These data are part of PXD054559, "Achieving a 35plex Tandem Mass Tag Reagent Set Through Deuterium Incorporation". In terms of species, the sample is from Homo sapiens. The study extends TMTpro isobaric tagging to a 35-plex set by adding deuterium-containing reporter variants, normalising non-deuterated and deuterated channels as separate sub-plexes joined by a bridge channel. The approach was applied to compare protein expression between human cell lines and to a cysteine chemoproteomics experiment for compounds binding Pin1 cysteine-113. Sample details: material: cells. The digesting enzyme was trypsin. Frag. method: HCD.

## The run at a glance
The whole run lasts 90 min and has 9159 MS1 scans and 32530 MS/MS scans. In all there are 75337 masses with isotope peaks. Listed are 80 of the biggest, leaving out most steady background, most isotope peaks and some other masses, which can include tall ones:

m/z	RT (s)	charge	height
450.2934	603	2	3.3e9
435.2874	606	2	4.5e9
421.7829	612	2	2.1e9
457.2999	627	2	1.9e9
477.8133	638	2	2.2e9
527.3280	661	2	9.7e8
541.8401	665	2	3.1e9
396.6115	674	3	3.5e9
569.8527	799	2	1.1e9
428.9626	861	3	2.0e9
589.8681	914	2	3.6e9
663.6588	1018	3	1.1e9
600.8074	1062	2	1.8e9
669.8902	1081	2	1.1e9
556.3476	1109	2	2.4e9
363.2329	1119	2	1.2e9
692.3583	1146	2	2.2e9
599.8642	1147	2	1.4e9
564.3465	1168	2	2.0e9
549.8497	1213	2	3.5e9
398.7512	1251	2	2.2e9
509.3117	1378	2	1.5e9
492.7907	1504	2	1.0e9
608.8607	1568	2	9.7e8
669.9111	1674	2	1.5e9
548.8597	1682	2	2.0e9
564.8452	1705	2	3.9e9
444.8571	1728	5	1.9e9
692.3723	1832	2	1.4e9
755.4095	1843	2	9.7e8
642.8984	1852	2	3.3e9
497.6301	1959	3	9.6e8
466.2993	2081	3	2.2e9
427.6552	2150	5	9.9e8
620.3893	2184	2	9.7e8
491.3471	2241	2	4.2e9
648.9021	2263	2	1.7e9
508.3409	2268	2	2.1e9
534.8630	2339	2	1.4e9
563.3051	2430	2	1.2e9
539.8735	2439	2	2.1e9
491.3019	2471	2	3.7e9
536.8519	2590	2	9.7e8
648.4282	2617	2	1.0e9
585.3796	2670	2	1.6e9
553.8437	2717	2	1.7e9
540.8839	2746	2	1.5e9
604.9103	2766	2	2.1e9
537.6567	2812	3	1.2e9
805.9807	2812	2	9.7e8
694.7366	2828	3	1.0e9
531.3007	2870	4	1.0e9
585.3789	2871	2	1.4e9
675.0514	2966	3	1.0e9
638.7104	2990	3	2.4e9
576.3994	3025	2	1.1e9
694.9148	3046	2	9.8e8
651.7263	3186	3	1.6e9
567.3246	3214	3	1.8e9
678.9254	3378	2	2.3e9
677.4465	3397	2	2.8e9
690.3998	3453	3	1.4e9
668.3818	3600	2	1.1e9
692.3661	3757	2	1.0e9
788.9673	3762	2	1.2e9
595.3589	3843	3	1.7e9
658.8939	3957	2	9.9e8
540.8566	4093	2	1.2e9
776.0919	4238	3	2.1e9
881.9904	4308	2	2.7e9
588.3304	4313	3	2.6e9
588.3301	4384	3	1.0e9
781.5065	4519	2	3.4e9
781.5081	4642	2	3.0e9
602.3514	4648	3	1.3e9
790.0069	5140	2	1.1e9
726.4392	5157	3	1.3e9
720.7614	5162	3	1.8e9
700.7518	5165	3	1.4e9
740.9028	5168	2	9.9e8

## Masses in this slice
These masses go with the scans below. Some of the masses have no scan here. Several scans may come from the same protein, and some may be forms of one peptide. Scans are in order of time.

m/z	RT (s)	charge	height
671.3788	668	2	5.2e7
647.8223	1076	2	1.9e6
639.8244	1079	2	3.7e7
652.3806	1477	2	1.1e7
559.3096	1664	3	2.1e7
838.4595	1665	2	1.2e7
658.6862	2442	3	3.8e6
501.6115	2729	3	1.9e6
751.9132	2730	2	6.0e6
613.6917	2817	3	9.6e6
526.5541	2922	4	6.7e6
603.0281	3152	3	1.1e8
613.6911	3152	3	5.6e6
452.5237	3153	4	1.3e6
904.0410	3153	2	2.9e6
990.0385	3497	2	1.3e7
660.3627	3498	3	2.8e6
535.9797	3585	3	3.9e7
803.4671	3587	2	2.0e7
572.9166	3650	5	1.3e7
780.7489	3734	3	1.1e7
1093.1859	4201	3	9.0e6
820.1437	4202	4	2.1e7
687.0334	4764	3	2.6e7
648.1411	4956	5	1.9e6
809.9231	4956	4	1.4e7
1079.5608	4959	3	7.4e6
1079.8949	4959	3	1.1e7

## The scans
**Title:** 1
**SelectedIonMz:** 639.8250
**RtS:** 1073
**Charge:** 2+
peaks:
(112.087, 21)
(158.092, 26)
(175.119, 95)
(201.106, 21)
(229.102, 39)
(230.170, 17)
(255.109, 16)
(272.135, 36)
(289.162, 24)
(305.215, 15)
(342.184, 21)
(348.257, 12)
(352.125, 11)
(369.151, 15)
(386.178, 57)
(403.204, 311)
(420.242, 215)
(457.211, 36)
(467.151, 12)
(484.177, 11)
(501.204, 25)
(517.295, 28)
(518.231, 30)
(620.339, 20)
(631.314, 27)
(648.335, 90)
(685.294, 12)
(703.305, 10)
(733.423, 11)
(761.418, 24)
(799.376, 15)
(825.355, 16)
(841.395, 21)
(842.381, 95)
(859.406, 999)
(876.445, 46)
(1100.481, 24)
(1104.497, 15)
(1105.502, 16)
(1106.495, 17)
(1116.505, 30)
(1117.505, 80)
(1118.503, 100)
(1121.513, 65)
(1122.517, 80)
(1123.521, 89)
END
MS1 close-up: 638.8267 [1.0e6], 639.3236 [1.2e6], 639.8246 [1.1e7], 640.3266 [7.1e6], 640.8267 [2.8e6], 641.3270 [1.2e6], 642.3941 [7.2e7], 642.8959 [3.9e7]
Peak annotations:
m/z 175.119: y1 +R
m/z 289.162: y2 +N
m/z 403.204: y3 +N
m/z 518.231: y4 +D
m/z 631.314: y5 +I
m/z 859.406: y7 +PM
m/z 420.242: b1 +(+304.21)-D
m/z 517.295: b2 +P
m/z 648.335: b3 +M
m/z 761.418: b4 +I
m/z 876.445: b5 +D
m/z 158.092: y1-NH3
m/z 272.135: y2-NH3
m/z 386.178: y3-NH3
m/z 501.204: y4-NH3
m/z 841.395: y7-H2O
m/z 842.381: y7-NH3
m/z 620.339: a3
m/z 733.423: a4
m/z 201.106: internal-PM-CO
m/z 229.102: internal-PM
m/z 342.184: internal-PMI
m/z 457.211: internal-PMID
m/z 685.294: internal-PMIDNN
m/z 112.087: imm. R-NH3
m/z 305.215: whole tag
What it could be:
1. (+304.21)-DPMIDNNR (confidence 0.99)
Protein: Protein arginine N-methyltransferase 5 (PRMT5, O14744)

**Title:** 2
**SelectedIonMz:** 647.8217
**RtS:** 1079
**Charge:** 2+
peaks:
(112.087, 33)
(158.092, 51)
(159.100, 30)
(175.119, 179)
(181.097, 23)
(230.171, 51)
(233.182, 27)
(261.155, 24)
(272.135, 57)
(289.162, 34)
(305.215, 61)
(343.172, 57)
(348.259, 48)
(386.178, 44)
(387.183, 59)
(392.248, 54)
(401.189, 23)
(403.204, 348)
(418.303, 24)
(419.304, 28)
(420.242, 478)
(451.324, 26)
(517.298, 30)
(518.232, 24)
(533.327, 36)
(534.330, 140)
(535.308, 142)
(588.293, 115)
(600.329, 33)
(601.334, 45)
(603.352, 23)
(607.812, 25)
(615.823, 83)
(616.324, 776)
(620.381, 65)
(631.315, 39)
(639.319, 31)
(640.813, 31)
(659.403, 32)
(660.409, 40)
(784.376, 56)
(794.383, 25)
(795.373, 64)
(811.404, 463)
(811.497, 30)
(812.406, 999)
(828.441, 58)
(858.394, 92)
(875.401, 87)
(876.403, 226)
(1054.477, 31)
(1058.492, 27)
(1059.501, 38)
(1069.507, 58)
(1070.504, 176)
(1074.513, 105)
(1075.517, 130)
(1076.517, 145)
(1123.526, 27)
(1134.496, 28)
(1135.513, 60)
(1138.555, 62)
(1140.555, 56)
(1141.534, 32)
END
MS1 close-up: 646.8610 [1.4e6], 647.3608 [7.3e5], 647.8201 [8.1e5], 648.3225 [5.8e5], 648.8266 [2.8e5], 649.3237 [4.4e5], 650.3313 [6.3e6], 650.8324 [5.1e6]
Against scan 1, this peptide measures about 15.99 Da heavier. Shared peaks include scan 1's b1, b2, y1, y2, y3, y4 and y5. Shifted by that mass: that scan's y7 to 875.401.
Peak annotations:
m/z 175.119: y1 +R
m/z 289.162: y2 +N
m/z 403.204: y3 +N
m/z 518.232: y4 +D
m/z 631.315: y5 +I
m/z 875.401: y7 +PM(+15.99)
m/z 420.242: b1 +(+304.21)-D
m/z 517.298: b2 +P
m/z 158.092: y1-NH3
m/z 272.135: y2-NH3
m/z 386.178: y3-NH3
m/z 811.404: y7-CH4SO
m/z 600.329: b3-CH4SO
m/z 828.441: b5-CH4SO
m/z 392.248: a1
m/z 615.823: parent-CH4SO++
m/z 112.087: imm. R-NH3
m/z 305.215: whole tag
What it could be:
1. (+304.21)-DPM(+15.99)IDNNR (confidence 0.99)
Protein: Protein arginine N-methyltransferase 5 (PRMT5, O14744)

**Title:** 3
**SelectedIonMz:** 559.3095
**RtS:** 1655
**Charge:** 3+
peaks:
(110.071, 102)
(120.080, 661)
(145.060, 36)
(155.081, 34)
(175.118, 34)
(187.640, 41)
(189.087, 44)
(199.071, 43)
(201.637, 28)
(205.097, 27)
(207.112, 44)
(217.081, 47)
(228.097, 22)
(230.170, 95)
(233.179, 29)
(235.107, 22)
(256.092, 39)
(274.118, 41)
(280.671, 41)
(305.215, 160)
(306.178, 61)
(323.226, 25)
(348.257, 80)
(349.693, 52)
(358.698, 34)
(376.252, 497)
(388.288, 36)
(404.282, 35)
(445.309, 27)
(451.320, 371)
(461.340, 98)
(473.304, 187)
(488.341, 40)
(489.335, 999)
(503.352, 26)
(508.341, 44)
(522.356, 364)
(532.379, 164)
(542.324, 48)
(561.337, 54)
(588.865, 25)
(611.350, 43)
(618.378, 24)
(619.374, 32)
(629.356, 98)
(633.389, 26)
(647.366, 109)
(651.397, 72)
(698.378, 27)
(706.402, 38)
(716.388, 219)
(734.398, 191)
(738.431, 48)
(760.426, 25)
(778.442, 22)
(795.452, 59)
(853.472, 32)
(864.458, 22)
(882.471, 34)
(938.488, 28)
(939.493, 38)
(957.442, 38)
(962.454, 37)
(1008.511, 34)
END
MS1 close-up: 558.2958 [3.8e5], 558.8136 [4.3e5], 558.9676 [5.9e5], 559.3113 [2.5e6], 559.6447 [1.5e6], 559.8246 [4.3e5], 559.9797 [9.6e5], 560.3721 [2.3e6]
Peak annotations:
m/z 451.320: y1 +K(+304.21)
m/z 522.356: y2 +A
m/z 651.397: y3 +E
m/z 738.431: y4 +S
m/z 795.452: y5 +G
m/z 473.304: b2 +(+304.21)-PA
m/z 647.366: b4 +SS
m/z 734.398: b5 +S
m/z 938.488: b7 +FG
m/z 633.389: y3-H2O
m/z 542.324: b3-H2O
m/z 629.356: b4-H2O
m/z 716.388: b5-H2O
m/z 445.309: a2
m/z 619.374: a4
m/z 706.402: a5
m/z 145.060: internal-GS
m/z 189.087: internal-SE-CO
m/z 199.071: internal-SE-H2O
m/z 205.097: internal-FG
m/z 207.112: internal-SF-CO
m/z 217.081: internal-SE
m/z 235.107: internal-SF
m/z 120.080: imm. F
m/z 305.215: whole tag
What it could be:
1. (+304.21)-PASSSFGSEAK(+304.21) (confidence 0.98)
Protein: Ribosomal biogenesis protein LAS1L (LAS1L, Q9Y4W2)

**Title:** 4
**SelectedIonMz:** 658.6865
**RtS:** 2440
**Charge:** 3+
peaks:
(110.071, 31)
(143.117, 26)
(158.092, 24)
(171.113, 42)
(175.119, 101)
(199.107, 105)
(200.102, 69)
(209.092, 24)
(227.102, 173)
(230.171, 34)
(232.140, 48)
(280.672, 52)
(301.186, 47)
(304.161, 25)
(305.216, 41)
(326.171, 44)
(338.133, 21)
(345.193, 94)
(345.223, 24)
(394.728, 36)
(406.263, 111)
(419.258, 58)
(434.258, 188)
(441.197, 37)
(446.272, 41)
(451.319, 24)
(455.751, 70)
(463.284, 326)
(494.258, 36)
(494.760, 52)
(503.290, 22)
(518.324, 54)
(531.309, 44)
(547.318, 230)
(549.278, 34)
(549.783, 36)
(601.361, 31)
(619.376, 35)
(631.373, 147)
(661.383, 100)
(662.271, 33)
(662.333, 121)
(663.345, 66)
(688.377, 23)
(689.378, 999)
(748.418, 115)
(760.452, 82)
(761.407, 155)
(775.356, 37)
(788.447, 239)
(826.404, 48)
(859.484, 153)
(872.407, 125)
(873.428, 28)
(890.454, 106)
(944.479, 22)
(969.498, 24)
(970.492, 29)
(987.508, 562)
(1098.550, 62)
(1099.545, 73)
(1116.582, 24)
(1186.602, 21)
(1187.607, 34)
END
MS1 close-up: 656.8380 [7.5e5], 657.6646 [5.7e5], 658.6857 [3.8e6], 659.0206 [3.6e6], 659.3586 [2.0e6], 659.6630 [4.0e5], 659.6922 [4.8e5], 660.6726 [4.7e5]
Peak annotations:
m/z 175.119: y1 +R
m/z 232.140: y2 +G
m/z 345.223: y3 +L
m/z 446.272: y4 +T
m/z 547.318: y5 +T
m/z 761.407: y7 +VD
m/z 890.454: y8 +E
m/z 987.508: y9 +P
m/z 494.258: y9++
m/z 1186.602: y11 +AQ
m/z 406.263: b1 +(+304.21)-T
m/z 463.284: b2 +G
m/z 689.378: b4 +PE
m/z 788.447: b5 +V
m/z 859.484: b6 +A
m/z 158.092: y1-NH3
m/z 873.428: y8-NH3
m/z 969.498: y9-H2O
m/z 1098.550: y10-NH3
m/z 549.278: y10-H2O++
m/z 661.383: a4
m/z 760.452: a5
m/z 143.117: internal-VA-CO
m/z 171.113: internal-VA
m/z 199.107: internal-PE-CO
m/z 200.102: internal-AQ
m/z 209.092: internal-PE-H2O
m/z 227.102: internal-PE
m/z 326.171: internal-PEV
m/z 441.197: internal-PEVD
m/z 305.216: whole tag
m/z 549.783: y10-H2O++ M+1
m/z 1099.545: y10-NH3 M+1
What it could be:
1. (+304.21)-TGPEVAQPEVDTTLGR (confidence 0.99)
Protein: Carboxylesterase 3 (CES3, Q6UWW8)

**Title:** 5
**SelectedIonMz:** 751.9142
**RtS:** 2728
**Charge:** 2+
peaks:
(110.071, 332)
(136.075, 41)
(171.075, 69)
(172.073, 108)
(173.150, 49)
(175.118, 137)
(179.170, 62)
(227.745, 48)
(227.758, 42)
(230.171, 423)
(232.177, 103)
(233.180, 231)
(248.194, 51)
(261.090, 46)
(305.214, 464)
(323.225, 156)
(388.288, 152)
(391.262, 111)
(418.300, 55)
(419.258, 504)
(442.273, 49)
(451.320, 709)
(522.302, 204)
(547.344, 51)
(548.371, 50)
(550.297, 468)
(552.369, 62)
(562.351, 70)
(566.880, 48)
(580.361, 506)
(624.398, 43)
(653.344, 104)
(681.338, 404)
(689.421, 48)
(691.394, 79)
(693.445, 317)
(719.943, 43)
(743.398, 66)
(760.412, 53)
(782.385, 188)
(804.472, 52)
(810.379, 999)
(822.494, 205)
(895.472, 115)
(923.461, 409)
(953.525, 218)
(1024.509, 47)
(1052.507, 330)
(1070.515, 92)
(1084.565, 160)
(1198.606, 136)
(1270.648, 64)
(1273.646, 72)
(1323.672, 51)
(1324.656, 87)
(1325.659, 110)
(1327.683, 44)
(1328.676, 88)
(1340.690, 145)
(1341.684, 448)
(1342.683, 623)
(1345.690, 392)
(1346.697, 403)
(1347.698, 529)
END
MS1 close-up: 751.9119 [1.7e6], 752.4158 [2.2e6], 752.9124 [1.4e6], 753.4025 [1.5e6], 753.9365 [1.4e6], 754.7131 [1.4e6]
Peak annotations:
m/z 451.320: y1 +K(+304.21)
m/z 580.361: y2 +E
m/z 693.445: y3 +I
m/z 822.494: y4 +E
m/z 953.525: y5 +M
m/z 1084.565: y6 +M
m/z 419.258: b1 +(+304.21)-N
m/z 550.297: b2 +M
m/z 681.338: b3 +M
m/z 810.379: b4 +E
m/z 923.461: b5 +I
m/z 1052.507: b6 +E
m/z 562.351: y2-H2O
m/z 804.472: y4-H2O
m/z 391.262: a1
m/z 522.302: a2
m/z 653.344: a3
m/z 782.385: a4
m/z 895.472: a5
m/z 1024.509: a6
m/z 743.398: parent-NH3++
m/z 261.090: internal-ME
m/z 305.214: whole tag
What it could be:
1. (+304.21)-NMMEIEK(+304.21) (confidence 0.99)
Protein: Solute carrier family 12 member 4 (SLC12A4, Q9UP95)

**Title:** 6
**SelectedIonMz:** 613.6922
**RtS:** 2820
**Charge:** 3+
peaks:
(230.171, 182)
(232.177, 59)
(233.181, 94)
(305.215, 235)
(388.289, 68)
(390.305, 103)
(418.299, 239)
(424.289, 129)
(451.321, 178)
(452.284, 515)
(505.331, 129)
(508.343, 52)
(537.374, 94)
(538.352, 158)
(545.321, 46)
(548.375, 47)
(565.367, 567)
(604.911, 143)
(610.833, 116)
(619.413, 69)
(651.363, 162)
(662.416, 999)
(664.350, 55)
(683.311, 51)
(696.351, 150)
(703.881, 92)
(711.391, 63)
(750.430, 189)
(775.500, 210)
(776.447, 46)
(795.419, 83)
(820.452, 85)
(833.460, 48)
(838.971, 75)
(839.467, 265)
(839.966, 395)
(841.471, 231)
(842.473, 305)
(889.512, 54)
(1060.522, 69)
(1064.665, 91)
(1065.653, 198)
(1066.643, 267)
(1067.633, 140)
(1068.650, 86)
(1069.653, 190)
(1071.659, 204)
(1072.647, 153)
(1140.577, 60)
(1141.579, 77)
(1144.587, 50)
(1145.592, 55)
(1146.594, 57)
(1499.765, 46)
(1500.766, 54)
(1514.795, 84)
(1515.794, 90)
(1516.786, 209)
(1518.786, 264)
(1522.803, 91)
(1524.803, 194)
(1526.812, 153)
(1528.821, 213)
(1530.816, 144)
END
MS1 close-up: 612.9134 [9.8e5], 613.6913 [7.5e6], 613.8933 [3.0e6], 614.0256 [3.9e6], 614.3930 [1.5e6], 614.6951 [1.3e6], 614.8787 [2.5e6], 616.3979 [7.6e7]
Peak annotations:
m/z 451.321: y1 +K(+304.21)
m/z 538.352: y2 +S
m/z 750.430: y4 +PD
m/z 711.391: y9++
m/z 418.299: b1 +(+304.21)-L
m/z 505.331: b2 +S
m/z 820.452: b4 +PW(+31.99)
m/z 545.321: b6++ +IR
m/z 651.363: b8++ +PD
m/z 889.512: y5-NH3
m/z 610.833: y7-NH3++
m/z 390.305: a1
m/z 305.215: whole tag
What it could be:
1. (+304.21)-LSPW(+31.99)IRPDSK(+304.21) (confidence 0.90)
Protein: Protein arginine N-methyltransferase 5 (PRMT5, O14744)

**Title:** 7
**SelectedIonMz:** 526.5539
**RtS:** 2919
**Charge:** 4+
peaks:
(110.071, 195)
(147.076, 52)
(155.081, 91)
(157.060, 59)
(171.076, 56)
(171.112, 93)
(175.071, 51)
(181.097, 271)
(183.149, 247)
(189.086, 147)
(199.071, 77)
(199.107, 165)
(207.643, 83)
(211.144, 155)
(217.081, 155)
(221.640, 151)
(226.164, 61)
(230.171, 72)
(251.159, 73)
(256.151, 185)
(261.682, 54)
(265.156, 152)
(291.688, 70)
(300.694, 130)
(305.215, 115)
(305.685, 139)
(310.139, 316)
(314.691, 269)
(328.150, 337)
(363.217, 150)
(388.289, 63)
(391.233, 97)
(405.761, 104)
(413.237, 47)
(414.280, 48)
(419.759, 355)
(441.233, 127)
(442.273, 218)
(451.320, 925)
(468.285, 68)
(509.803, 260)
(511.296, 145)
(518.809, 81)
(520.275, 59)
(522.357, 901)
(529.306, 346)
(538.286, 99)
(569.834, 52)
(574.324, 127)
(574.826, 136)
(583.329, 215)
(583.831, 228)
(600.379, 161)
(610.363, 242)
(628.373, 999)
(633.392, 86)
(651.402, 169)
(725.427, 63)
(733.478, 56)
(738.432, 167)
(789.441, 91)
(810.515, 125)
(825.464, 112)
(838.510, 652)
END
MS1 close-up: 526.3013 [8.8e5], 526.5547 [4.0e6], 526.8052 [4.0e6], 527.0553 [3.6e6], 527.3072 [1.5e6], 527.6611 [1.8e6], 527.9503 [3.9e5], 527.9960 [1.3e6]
Peak annotations:
m/z 451.320: y1 +K(+304.21)
m/z 226.164: y1++
m/z 522.357: y2 +A
m/z 261.682: y2++
m/z 651.402: y3 +E
m/z 738.432: y4 +S
m/z 825.464: y5 +S
m/z 413.237: y5++
m/z 442.273: b1 +(+304.21)-H
m/z 221.640: b1++
m/z 529.306: b2 +S
m/z 265.156: b2++
m/z 628.373: b3 +V
m/z 314.691: b3++
m/z 725.427: b4 +P
m/z 363.217: b4++
m/z 838.510: b5 +L
m/z 419.759: b5++
m/z 468.285: b6++ +P
m/z 518.809: b7++ +T
m/z 583.329: b8++ +E
m/z 633.392: y3-H2O
m/z 511.296: b2-H2O
m/z 256.151: b2-H2O++
m/z 610.363: b3-H2O
m/z 305.685: b3-H2O++
m/z 509.803: b7-H2O++
m/z 574.324: b8-H2O++
m/z 414.280: a1
m/z 600.379: a3
m/z 810.515: a5
m/z 147.076: internal-SS-CO
m/z 157.060: internal-SS-H2O
m/z 171.112: internal-PT-CO
m/z 175.071: internal-SS
m/z 181.097: internal-PT-H2O
m/z 183.149: internal-PL-CO
m/z 189.086: internal-SE-CO
m/z 199.071: internal-SE-H2O
m/z 199.107: internal-PT
m/z 211.144: internal-PL
m/z 217.081: internal-SE
m/z 310.139: internal-PTE-H2O
m/z 328.150: internal-PTE
m/z 441.233: internal-LPTE
m/z 538.286: internal-PLPTE
m/z 110.071: imm. H
m/z 305.215: whole tag
m/z 574.826: b8-H2O++ M+1
m/z 583.831: b8++ M+1
What it could be:
1. (+304.21)-HSVPLPTELSSEAK(+304.21) (confidence 0.99)
Protein: MICOS complex subunit MIC27 (APOOL, Q6UXV4)

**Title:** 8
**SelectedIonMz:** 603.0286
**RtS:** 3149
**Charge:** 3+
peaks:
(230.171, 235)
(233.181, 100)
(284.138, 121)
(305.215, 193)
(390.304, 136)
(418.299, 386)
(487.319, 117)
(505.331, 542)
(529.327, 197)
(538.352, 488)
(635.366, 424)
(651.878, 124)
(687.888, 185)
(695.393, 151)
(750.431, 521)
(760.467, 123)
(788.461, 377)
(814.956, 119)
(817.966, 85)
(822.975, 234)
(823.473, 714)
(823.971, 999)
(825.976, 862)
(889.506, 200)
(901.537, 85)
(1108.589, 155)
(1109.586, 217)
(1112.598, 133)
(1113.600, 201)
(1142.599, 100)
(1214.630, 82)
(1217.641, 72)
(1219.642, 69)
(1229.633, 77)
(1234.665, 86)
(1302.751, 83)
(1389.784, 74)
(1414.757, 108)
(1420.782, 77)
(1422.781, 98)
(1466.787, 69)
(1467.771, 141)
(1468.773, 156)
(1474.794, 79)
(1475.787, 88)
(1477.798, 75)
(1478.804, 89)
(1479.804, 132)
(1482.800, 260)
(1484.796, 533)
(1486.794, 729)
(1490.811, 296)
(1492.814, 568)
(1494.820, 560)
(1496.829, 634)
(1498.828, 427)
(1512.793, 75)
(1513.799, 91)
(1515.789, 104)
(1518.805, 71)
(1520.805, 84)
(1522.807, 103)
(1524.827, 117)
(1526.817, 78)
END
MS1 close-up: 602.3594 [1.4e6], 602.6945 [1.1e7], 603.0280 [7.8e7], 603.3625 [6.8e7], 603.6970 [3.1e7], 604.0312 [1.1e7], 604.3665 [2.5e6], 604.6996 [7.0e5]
Compared with scan 6, the neutral mass is about 31.99 Da lighter. Recurring here: that scan's b1, b2, y2 and y4. Moved by the same mass, divided by the ion's charge: scan 6's b4 to 788.461, b6++ to 529.327, b8++ to 635.366, y9++ to 695.393.
Peak annotations:
m/z 538.352: y2 +SK(+304.21)
m/z 750.431: y4 +PD
m/z 1302.751: y8
m/z 651.878: y8++
m/z 1389.784: y9 +S
m/z 695.393: y9++
m/z 418.299: b1 +(+304.21)-L
m/z 505.331: b2 +S
m/z 788.461: b4 +PW
m/z 901.537: b5 +I
m/z 529.327: b6++ +R
m/z 635.366: b8++ +PD
m/z 889.506: y5-NH3
m/z 487.319: b2-H2O
m/z 390.304: a1
m/z 760.467: a4
m/z 305.215: whole tag
What it could be:
1. (+304.21)-LSPWIRPDSK(+304.21) (confidence 0.99)
Protein: Protein arginine N-methyltransferase 5 (PRMT5, O14744)

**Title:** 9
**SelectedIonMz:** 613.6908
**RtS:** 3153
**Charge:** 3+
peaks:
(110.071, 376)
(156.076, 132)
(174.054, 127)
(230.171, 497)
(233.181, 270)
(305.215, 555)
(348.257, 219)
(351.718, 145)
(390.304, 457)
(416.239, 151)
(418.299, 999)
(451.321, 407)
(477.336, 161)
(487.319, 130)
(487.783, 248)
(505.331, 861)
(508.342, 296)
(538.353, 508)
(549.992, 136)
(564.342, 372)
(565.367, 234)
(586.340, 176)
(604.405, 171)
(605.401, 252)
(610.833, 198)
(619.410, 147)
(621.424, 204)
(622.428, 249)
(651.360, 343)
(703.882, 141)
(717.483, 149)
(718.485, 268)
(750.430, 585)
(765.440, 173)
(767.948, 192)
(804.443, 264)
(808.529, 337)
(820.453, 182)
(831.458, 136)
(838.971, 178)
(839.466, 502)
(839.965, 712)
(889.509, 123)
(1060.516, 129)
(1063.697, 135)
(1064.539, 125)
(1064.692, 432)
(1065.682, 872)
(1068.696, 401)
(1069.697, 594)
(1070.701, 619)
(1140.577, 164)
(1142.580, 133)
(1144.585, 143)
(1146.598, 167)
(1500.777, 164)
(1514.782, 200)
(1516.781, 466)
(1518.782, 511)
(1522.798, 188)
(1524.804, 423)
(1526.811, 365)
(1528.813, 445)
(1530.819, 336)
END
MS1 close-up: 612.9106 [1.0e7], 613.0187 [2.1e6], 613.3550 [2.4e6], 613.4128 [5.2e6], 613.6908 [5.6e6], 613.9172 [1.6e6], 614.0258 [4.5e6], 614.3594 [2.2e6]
The same precursor as scan 6, but 6 min later. Shared peaks include scan 6's b1, b2, b4, b8++, y1, y2 and y4.
Peak annotations:
m/z 451.321: y1 +K(+304.21)
m/z 538.353: y2 +S
m/z 750.430: y4 +PD
m/z 418.299: b1 +(+304.21)-L
m/z 505.331: b2 +S
m/z 820.453: b4 +PW(+31.99)
m/z 651.360: b8++
m/z 889.509: y5-NH3
m/z 610.833: y7-NH3++
m/z 487.319: b2-H2O
m/z 390.304: a1
m/z 477.336: a2
m/z 305.215: whole tag
What it could be:
1. (+304.21)-LSPW(+31.99)IRPDSK(+304.21) (confidence 0.90)
Protein: Protein arginine N-methyltransferase 5 (PRMT5, O14744)

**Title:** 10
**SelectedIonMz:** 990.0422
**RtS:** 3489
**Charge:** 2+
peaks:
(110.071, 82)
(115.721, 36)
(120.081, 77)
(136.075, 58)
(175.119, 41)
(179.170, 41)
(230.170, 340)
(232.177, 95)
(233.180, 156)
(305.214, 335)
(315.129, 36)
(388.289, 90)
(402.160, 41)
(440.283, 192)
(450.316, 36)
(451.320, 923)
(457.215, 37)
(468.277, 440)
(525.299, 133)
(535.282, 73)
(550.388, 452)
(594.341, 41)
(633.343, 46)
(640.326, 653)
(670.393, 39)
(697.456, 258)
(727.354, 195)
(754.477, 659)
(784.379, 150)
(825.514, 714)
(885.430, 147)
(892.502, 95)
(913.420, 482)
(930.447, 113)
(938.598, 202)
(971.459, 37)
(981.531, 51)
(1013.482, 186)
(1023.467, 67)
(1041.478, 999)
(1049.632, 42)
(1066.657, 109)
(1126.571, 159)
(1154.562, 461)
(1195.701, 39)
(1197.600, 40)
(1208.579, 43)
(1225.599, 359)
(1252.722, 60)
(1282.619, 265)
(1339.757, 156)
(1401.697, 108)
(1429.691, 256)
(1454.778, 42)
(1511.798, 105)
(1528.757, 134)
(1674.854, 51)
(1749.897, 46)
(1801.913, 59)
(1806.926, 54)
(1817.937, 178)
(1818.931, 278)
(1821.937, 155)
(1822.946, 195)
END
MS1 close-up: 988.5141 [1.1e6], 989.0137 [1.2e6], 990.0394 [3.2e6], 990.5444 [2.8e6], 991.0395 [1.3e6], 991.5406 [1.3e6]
Peak annotations:
m/z 451.320: y1 +K(+304.21)
m/z 550.388: y2 +V
m/z 697.456: y3 +F
m/z 754.477: y4 +G
m/z 825.514: y5 +A
m/z 938.598: y6 +I
m/z 1066.657: y7 +Q
m/z 1195.701: y8 +E
m/z 1252.722: y9 +G
m/z 1339.757: y10 +S
m/z 1454.778: y11 +D
m/z 1511.798: y12 +G
m/z 468.277: b1 +(+304.21)-Y
m/z 525.299: b2 +G
m/z 640.326: b3 +D
m/z 727.354: b4 +S
m/z 784.379: b5 +G
m/z 913.420: b6 +E
m/z 1041.478: b7 +Q
m/z 1154.562: b8 +I
m/z 1225.599: b9 +A
m/z 1282.619: b10 +G
m/z 1429.691: b11 +F
m/z 1528.757: b12 +V
m/z 1049.632: y7-NH3
m/z 1023.467: b7-H2O
m/z 1208.579: b9-NH3
m/z 440.283: a1
m/z 885.430: a6
m/z 1013.482: a7
m/z 1126.571: a8
m/z 1197.600: a9
m/z 1401.697: a11
m/z 981.531: parent-NH3++
m/z 315.129: internal-GEQ
m/z 402.160: internal-SGEQ
m/z 120.081: imm. F
m/z 136.075: imm. Y
m/z 305.214: whole tag
What it could be:
1. (+304.21)-YGDSGEQIAGFVK(+304.21) (confidence 0.99)
Protein: Lysosomal protective protein (CTSA, P10619)

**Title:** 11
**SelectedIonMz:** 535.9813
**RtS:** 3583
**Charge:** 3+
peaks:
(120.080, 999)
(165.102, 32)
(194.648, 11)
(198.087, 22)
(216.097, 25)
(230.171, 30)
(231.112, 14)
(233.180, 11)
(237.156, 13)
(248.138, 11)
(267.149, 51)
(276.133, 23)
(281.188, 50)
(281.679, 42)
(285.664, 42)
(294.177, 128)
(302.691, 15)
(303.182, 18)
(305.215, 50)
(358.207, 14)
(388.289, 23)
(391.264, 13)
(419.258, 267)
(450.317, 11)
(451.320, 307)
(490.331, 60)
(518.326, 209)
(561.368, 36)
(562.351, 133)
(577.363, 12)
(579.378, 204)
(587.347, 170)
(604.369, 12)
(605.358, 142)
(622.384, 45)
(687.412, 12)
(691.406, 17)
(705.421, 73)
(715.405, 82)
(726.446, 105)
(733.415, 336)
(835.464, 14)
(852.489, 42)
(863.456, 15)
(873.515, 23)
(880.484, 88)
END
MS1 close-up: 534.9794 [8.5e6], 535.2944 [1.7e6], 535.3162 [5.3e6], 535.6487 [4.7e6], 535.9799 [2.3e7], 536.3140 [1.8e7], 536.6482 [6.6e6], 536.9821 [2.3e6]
Peak annotations:
m/z 451.320: y1 +K(+304.21)
m/z 579.378: y2 +Q
m/z 726.446: y3 +F
m/z 873.515: y4 +F
m/z 419.258: b1 +(+304.21)-N
m/z 518.326: b2 +V
m/z 605.358: b3 +S
m/z 733.415: b4 +Q
m/z 880.484: b5 +F
m/z 561.368: y2-H2O
m/z 562.351: y2-NH3
m/z 281.679: y2-NH3++
m/z 587.347: b3-H2O
m/z 715.405: b4-H2O
m/z 863.456: b5-NH3
m/z 391.264: a1
m/z 490.331: a2
m/z 577.363: a3
m/z 705.421: a4
m/z 852.489: a5
m/z 198.087: internal-SQ-H2O
m/z 216.097: internal-SQ
m/z 248.138: internal-QF-CO
m/z 276.133: internal-QF
m/z 120.080: imm. F
m/z 305.215: whole tag
What it could be:
1. (+304.21)-NVSQFFQK(+304.21) (confidence 0.99)
Protein: Serine/threonine-protein kinase RIO3 (RIOK3, O14730)

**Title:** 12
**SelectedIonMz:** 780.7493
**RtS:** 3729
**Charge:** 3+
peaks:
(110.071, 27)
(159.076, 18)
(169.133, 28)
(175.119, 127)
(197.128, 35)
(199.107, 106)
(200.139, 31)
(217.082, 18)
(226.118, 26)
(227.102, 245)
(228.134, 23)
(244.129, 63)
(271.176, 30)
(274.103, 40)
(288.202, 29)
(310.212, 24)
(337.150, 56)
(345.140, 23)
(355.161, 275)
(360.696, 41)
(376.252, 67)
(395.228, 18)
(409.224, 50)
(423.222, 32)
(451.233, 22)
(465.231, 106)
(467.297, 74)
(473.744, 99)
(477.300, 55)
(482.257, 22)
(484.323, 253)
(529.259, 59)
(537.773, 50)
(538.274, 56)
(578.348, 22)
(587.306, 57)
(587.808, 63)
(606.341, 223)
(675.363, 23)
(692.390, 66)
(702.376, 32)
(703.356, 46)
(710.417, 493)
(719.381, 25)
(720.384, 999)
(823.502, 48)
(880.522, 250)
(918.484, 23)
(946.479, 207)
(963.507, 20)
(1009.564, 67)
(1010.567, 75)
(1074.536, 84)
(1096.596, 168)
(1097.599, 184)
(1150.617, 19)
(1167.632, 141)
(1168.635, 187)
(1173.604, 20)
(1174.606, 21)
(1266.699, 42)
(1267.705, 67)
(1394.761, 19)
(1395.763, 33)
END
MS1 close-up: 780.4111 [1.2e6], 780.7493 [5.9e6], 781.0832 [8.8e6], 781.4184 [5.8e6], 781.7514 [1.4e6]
Peak annotations:
m/z 175.119: y1 +R
m/z 288.202: y2 +L
m/z 484.323: y4 +PV
m/z 710.417: y6 +PE
m/z 823.502: y7 +L
m/z 880.522: y8 +G
m/z 1009.564: y9 +E
m/z 1096.596: y10 +S
m/z 1167.632: y11 +A
m/z 1266.699: y12 +V
m/z 1394.761: y13 +Q
m/z 376.252: b1 +(+304.21)-A
m/z 477.300: b2 +T
m/z 606.341: b3 +E
m/z 720.384: b4 +N
m/z 946.479: b6 +PE
m/z 1074.536: b7 +Q
m/z 1173.604: b8 +V
m/z 271.176: y2-NH3
m/z 467.297: y4-NH3
m/z 1150.617: y11-NH3
m/z 702.376: b4-H2O
m/z 703.356: b4-NH3
m/z 578.348: a3
m/z 692.390: a4
m/z 918.484: a6
m/z 159.076: internal-AS
m/z 169.133: internal-PV-CO
m/z 197.128: internal-PV
m/z 199.107: internal-PE-CO
m/z 200.139: internal-QV-CO
m/z 217.082: internal-SE
m/z 227.102: internal-PE
m/z 228.134: internal-QV
m/z 274.103: internal-SEG
m/z 310.212: internal-PVL
m/z 337.150: internal-PEQ-H2O
m/z 345.140: internal-TEN
m/z 355.161: internal-PEQ
m/z 423.222: internal-PEPV
m/z 1010.567: y9 M+1
m/z 1097.599: y10 M+1
m/z 1168.635: y11 M+1
m/z 1174.606: b8 M+1
m/z 1395.763: y13 M+1
What it could be:
1. (+304.21)-ATENPEQVASEGLPEPVLR (confidence 0.99)
Protein: Large ribosomal subunit protein uL4m (MRPL4, Q9BYD3)

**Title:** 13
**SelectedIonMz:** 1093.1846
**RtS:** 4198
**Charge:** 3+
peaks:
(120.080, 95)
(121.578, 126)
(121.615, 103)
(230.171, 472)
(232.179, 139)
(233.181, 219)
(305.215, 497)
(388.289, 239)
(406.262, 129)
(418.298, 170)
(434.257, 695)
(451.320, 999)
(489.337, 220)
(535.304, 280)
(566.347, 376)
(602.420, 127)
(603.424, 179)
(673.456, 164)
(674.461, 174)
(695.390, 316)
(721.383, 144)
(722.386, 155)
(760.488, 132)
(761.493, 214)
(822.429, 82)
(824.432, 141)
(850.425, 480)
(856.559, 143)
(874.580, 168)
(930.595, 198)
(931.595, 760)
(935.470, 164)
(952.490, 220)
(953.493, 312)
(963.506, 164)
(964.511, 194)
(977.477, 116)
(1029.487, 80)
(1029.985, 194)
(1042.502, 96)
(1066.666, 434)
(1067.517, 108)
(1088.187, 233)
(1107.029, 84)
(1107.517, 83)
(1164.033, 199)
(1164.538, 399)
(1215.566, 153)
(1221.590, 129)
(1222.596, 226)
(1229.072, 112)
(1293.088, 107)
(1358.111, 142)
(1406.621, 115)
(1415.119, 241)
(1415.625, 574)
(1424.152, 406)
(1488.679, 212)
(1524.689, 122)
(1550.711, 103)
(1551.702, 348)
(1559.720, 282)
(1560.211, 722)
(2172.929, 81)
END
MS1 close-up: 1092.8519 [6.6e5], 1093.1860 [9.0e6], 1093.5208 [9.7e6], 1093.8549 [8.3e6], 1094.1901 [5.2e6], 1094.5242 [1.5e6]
Peak annotations:
m/z 451.320: y1 +K(+304.21)
m/z 566.347: y2 +D
m/z 695.390: y3 +E
m/z 824.432: y4 +E
m/z 952.490: y5 +Q
m/z 1067.517: y6 +D
m/z 434.257: b1 +(+304.21)-E
m/z 535.304: b2 +T
m/z 721.383: b3 +W
m/z 850.425: b4 +E
m/z 963.506: b5 +L
m/z 1221.590: b7 +EE
m/z 935.470: y5-NH3
m/z 1550.711: y10-NH3
m/z 406.262: a1
m/z 822.429: a4
m/z 120.080: imm. F
m/z 305.215: whole tag
m/z 964.511: b5 M+1
What it could be:
1. (+304.21)-ETWELEEFREGIEEEDQEEDK(+304.21) (confidence 0.99)
Protein: Ribosomal biogenesis protein LAS1L (LAS1L, Q9Y4W2)

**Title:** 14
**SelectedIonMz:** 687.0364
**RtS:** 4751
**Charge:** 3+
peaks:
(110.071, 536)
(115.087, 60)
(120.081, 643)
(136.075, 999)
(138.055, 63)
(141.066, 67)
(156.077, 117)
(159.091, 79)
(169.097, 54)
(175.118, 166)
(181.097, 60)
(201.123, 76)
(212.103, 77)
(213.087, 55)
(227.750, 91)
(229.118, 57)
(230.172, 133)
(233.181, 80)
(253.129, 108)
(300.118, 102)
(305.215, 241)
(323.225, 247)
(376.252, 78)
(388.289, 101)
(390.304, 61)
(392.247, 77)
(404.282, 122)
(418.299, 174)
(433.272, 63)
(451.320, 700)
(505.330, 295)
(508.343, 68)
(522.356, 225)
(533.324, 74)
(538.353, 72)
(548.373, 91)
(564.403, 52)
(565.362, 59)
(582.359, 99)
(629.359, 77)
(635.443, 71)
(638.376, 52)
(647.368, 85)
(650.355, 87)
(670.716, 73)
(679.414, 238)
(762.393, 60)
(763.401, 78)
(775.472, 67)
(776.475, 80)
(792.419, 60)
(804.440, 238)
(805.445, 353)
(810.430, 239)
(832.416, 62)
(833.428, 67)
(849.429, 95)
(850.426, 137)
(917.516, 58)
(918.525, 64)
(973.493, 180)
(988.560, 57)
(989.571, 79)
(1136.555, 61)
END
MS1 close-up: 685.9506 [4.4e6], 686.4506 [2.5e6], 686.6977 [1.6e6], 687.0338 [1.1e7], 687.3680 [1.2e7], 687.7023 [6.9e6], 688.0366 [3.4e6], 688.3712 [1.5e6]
Peak annotations:
m/z 451.320: y1 +K(+304.21)
m/z 582.359: y2 +M
m/z 679.414: y3 +P
m/z 849.429: y11++
m/z 647.368: b4
m/z 810.430: b5 +Y
m/z 973.493: b6 +Y
m/z 1136.555: b7 +Y
m/z 775.472: y4-NH3
m/z 629.359: b4-H2O
m/z 792.419: b5-H2O
m/z 136.075: imm. Y
m/z 305.215: whole tag
What it could be:
1. (+304.21)-GPTSYYYMLPMK(+304.21) (confidence 0.99)
Protein: Large ribosomal subunit protein uL4m (MRPL4, Q9BYD3)

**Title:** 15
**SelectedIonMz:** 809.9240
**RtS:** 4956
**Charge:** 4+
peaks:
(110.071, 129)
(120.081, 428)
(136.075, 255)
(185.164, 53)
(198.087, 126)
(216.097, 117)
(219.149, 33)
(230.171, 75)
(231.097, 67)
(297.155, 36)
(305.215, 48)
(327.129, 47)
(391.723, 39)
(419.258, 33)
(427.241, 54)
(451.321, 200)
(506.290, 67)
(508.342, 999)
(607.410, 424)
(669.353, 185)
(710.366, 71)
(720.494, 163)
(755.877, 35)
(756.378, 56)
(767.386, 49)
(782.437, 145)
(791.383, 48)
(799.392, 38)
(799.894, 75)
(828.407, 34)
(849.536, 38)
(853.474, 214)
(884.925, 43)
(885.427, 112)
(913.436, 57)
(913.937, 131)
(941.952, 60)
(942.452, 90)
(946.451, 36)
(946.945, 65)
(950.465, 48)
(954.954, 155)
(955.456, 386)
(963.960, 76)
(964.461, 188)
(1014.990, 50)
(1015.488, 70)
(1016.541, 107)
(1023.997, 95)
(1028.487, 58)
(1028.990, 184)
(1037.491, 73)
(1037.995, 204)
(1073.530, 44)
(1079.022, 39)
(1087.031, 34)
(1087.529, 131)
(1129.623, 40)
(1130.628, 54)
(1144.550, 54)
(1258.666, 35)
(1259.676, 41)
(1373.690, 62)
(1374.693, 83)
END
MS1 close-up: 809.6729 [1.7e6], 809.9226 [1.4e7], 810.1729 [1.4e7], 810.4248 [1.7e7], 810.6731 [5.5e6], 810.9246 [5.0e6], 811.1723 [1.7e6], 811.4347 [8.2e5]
Peak annotations:
m/z 451.321: y1 +K(+304.21)
m/z 508.342: y2 +G
m/z 607.410: y3 +V
m/z 720.494: y4 +L
m/z 849.536: y5 +E
m/z 419.258: b1 +(+304.21)-N
m/z 506.290: b2 +S
m/z 669.353: b3 +Y
m/z 782.437: b4 +I
m/z 853.474: b5 +A
m/z 1016.541: b6 +Y
m/z 1129.623: b7 +I
m/z 1258.666: b8 +E
m/z 1373.690: b9 +D
m/z 755.877: b10++ +H
m/z 799.392: b11++ +S
m/z 884.925: b13++ +GN
m/z 913.436: b14++ +G
m/z 963.960: b15++ +T
m/z 1037.491: b16++ +F
m/z 1087.031: b17++ +V
m/z 954.954: b15-H2O++
m/z 955.456: b15-NH3++
m/z 1028.487: b16-H2O++
m/z 1028.990: b16-NH3++
m/z 198.087: internal-NT-H2O
m/z 216.097: internal-NT
m/z 231.097: internal-TE
m/z 110.071: imm. H
m/z 120.081: imm. F
m/z 136.075: imm. Y
m/z 305.215: whole tag
m/z 756.378: b10++ M+1
m/z 1130.628: b7 M+1
m/z 1259.676: b8 M+1
m/z 1374.693: b9 M+1
What it could be:
1. (+304.21)-NSYIAYIEDHSGNGTFVNTELVGK(+304.21) (confidence 0.99)
Protein: Serine/threonine-protein kinase Chk2 (CHEK2, O96017)

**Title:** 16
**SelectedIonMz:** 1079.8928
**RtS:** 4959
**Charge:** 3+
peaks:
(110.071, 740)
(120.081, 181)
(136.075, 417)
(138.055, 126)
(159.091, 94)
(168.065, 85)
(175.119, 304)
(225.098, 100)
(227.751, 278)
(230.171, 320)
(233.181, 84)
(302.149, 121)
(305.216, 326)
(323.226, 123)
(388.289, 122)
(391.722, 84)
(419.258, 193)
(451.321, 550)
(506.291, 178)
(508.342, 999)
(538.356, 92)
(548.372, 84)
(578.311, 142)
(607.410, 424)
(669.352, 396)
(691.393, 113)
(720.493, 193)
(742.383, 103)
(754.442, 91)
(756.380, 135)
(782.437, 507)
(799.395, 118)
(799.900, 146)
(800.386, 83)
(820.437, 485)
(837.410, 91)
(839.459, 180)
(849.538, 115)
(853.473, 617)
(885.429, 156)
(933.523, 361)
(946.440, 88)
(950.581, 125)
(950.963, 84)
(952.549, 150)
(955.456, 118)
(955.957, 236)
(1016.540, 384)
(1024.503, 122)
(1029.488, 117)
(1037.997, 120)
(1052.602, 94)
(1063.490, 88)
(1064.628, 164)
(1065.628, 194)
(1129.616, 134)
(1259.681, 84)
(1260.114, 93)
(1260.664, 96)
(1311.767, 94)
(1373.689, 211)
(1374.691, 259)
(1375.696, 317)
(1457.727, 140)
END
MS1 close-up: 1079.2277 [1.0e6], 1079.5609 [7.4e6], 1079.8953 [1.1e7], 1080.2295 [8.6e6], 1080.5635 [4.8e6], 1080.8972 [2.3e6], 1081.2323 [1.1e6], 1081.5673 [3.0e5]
Compared with scan 15, the neutral mass is about 0.99 Da heavier. Shared peaks include that scan's b7, b9, b11++, y1, y2, y3, y4 and y5. Shifted by that mass, divided by the ion's charge: scan 15's b13++ to 885.429, b16++ to 1037.997.
Peak annotations:
m/z 451.321: y1 +K(+304.21)
m/z 508.342: y2 +G
m/z 607.410: y3 +V
m/z 720.493: y4 +L
m/z 849.538: y5 +E
m/z 950.581: y6 +T
m/z 1064.628: y7 +N
m/z 419.258: b1 +(+304.21)-N
m/z 506.291: b2 +S
m/z 669.352: b3 +Y
m/z 782.437: b4 +I
m/z 853.473: b5 +A
m/z 1016.540: b6 +Y
m/z 1129.616: b7 +I
m/z 1373.689: b9 +ED
m/z 799.395: b11++ +HS
m/z 885.429: b13++ +GN(+0.98)
m/z 1037.997: b16++ +GTF
m/z 955.456: b15-H2O++
m/z 754.442: a4
m/z 225.098: internal-HS
m/z 110.071: imm. H
m/z 120.081: imm. F
m/z 136.075: imm. Y
m/z 305.216: whole tag
m/z 799.900: b11++ M+1
m/z 955.957: b15-H2O++ M+1
m/z 1065.628: y7 M+1
m/z 1374.691: b9 M+1
m/z 1375.696: b9 M+2
What it could be:
1. (+304.21)-NSYIAYIEDHSGN(+0.98)GTFVNTELVGK(+304.21) (confidence 0.90)
Protein: Serine/threonine-protein kinase Chk2 (CHEK2, O96017)

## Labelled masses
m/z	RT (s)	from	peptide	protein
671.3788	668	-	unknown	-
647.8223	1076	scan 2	(+304.21)-DPM(+15.99)IDNNR	PRMT5
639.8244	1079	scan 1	(+304.21)-DPMIDNNR	PRMT5
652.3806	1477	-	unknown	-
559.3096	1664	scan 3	(+304.21)-PASSSFGSEAK(+304.21)	LAS1L
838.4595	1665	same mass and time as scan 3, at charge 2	(+304.21)-PASSSFGSEAK(+304.21)	LAS1L
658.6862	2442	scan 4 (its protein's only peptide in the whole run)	(+304.21)-TGPEVAQPEVDTTLGR	CES3 (rests on one peptide)
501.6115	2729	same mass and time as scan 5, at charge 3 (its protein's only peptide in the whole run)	(+304.21)-NMMEIEK(+304.21)	SLC12A4 (rests on one peptide)
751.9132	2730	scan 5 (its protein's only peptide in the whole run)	(+304.21)-NMMEIEK(+304.21)	SLC12A4 (rests on one peptide)
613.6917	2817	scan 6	(+304.21)-LSPW(+31.99)IRPDSK(+304.21)	PRMT5
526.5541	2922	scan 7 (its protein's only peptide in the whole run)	(+304.21)-HSVPLPTELSSEAK(+304.21)	APOOL (rests on one peptide)
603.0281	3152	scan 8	(+304.21)-LSPWIRPDSK(+304.21)	PRMT5
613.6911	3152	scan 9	(+304.21)-LSPW(+31.99)IRPDSK(+304.21)	PRMT5
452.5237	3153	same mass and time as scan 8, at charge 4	(+304.21)-LSPWIRPDSK(+304.21)	PRMT5
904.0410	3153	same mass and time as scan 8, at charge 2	(+304.21)-LSPWIRPDSK(+304.21)	PRMT5
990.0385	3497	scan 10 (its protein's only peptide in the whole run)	(+304.21)-YGDSGEQIAGFVK(+304.21)	CTSA (rests on one peptide)
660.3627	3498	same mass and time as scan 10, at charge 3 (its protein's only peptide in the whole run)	(+304.21)-YGDSGEQIAGFVK(+304.21)	CTSA (rests on one peptide)
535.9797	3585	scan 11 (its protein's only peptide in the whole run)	(+304.21)-NVSQFFQK(+304.21)	RIOK3 (rests on one peptide)
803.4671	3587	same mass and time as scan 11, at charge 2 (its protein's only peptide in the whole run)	(+304.21)-NVSQFFQK(+304.21)	RIOK3 (rests on one peptide)
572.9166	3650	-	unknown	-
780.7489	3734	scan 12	(+304.21)-ATENPEQVASEGLPEPVLR	MRPL4
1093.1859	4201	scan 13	(+304.21)-ETWELEEFREGIEEEDQEEDK(+304.21)	LAS1L
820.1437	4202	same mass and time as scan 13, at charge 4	(+304.21)-ETWELEEFREGIEEEDQEEDK(+304.21)	LAS1L
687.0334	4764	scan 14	(+304.21)-GPTSYYYMLPMK(+304.21)	MRPL4
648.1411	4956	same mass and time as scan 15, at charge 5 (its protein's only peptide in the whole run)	(+304.21)-NSYIAYIEDHSGNGTFVNTELVGK(+304.21)	CHEK2 (rests on one peptide)
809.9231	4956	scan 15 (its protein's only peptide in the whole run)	(+304.21)-NSYIAYIEDHSGNGTFVNTELVGK(+304.21)	CHEK2 (rests on one peptide)
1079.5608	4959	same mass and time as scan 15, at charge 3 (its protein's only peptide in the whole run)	(+304.21)-NSYIAYIEDHSGNGTFVNTELVGK(+304.21)	CHEK2 (rests on one peptide)
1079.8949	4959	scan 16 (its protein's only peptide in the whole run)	(+304.21)-NSYIAYIEDHSGN(+0.98)GTFVNTELVGK(+304.21)	CHEK2 (rests on one peptide)

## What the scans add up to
- Scans 1, 2, 6, 8 and 9: 2 peptides of Protein arginine N-methyltransferase 5 (PRMT5, O14744). These scans cover residues 86-95 and 527-534 of its 637 residues.
- Scans 3 and 13: 2 peptides of Ribosomal biogenesis protein LAS1L (LAS1L, Q9Y4W2). These scans cover residues 195-215 and 541-551 of its 734 residues.
- Scans 12 and 14: 2 peptides of Large ribosomal subunit protein uL4m (MRPL4, Q9BYD3). These scans cover residues 31-49 and 157-168 of its 311 residues.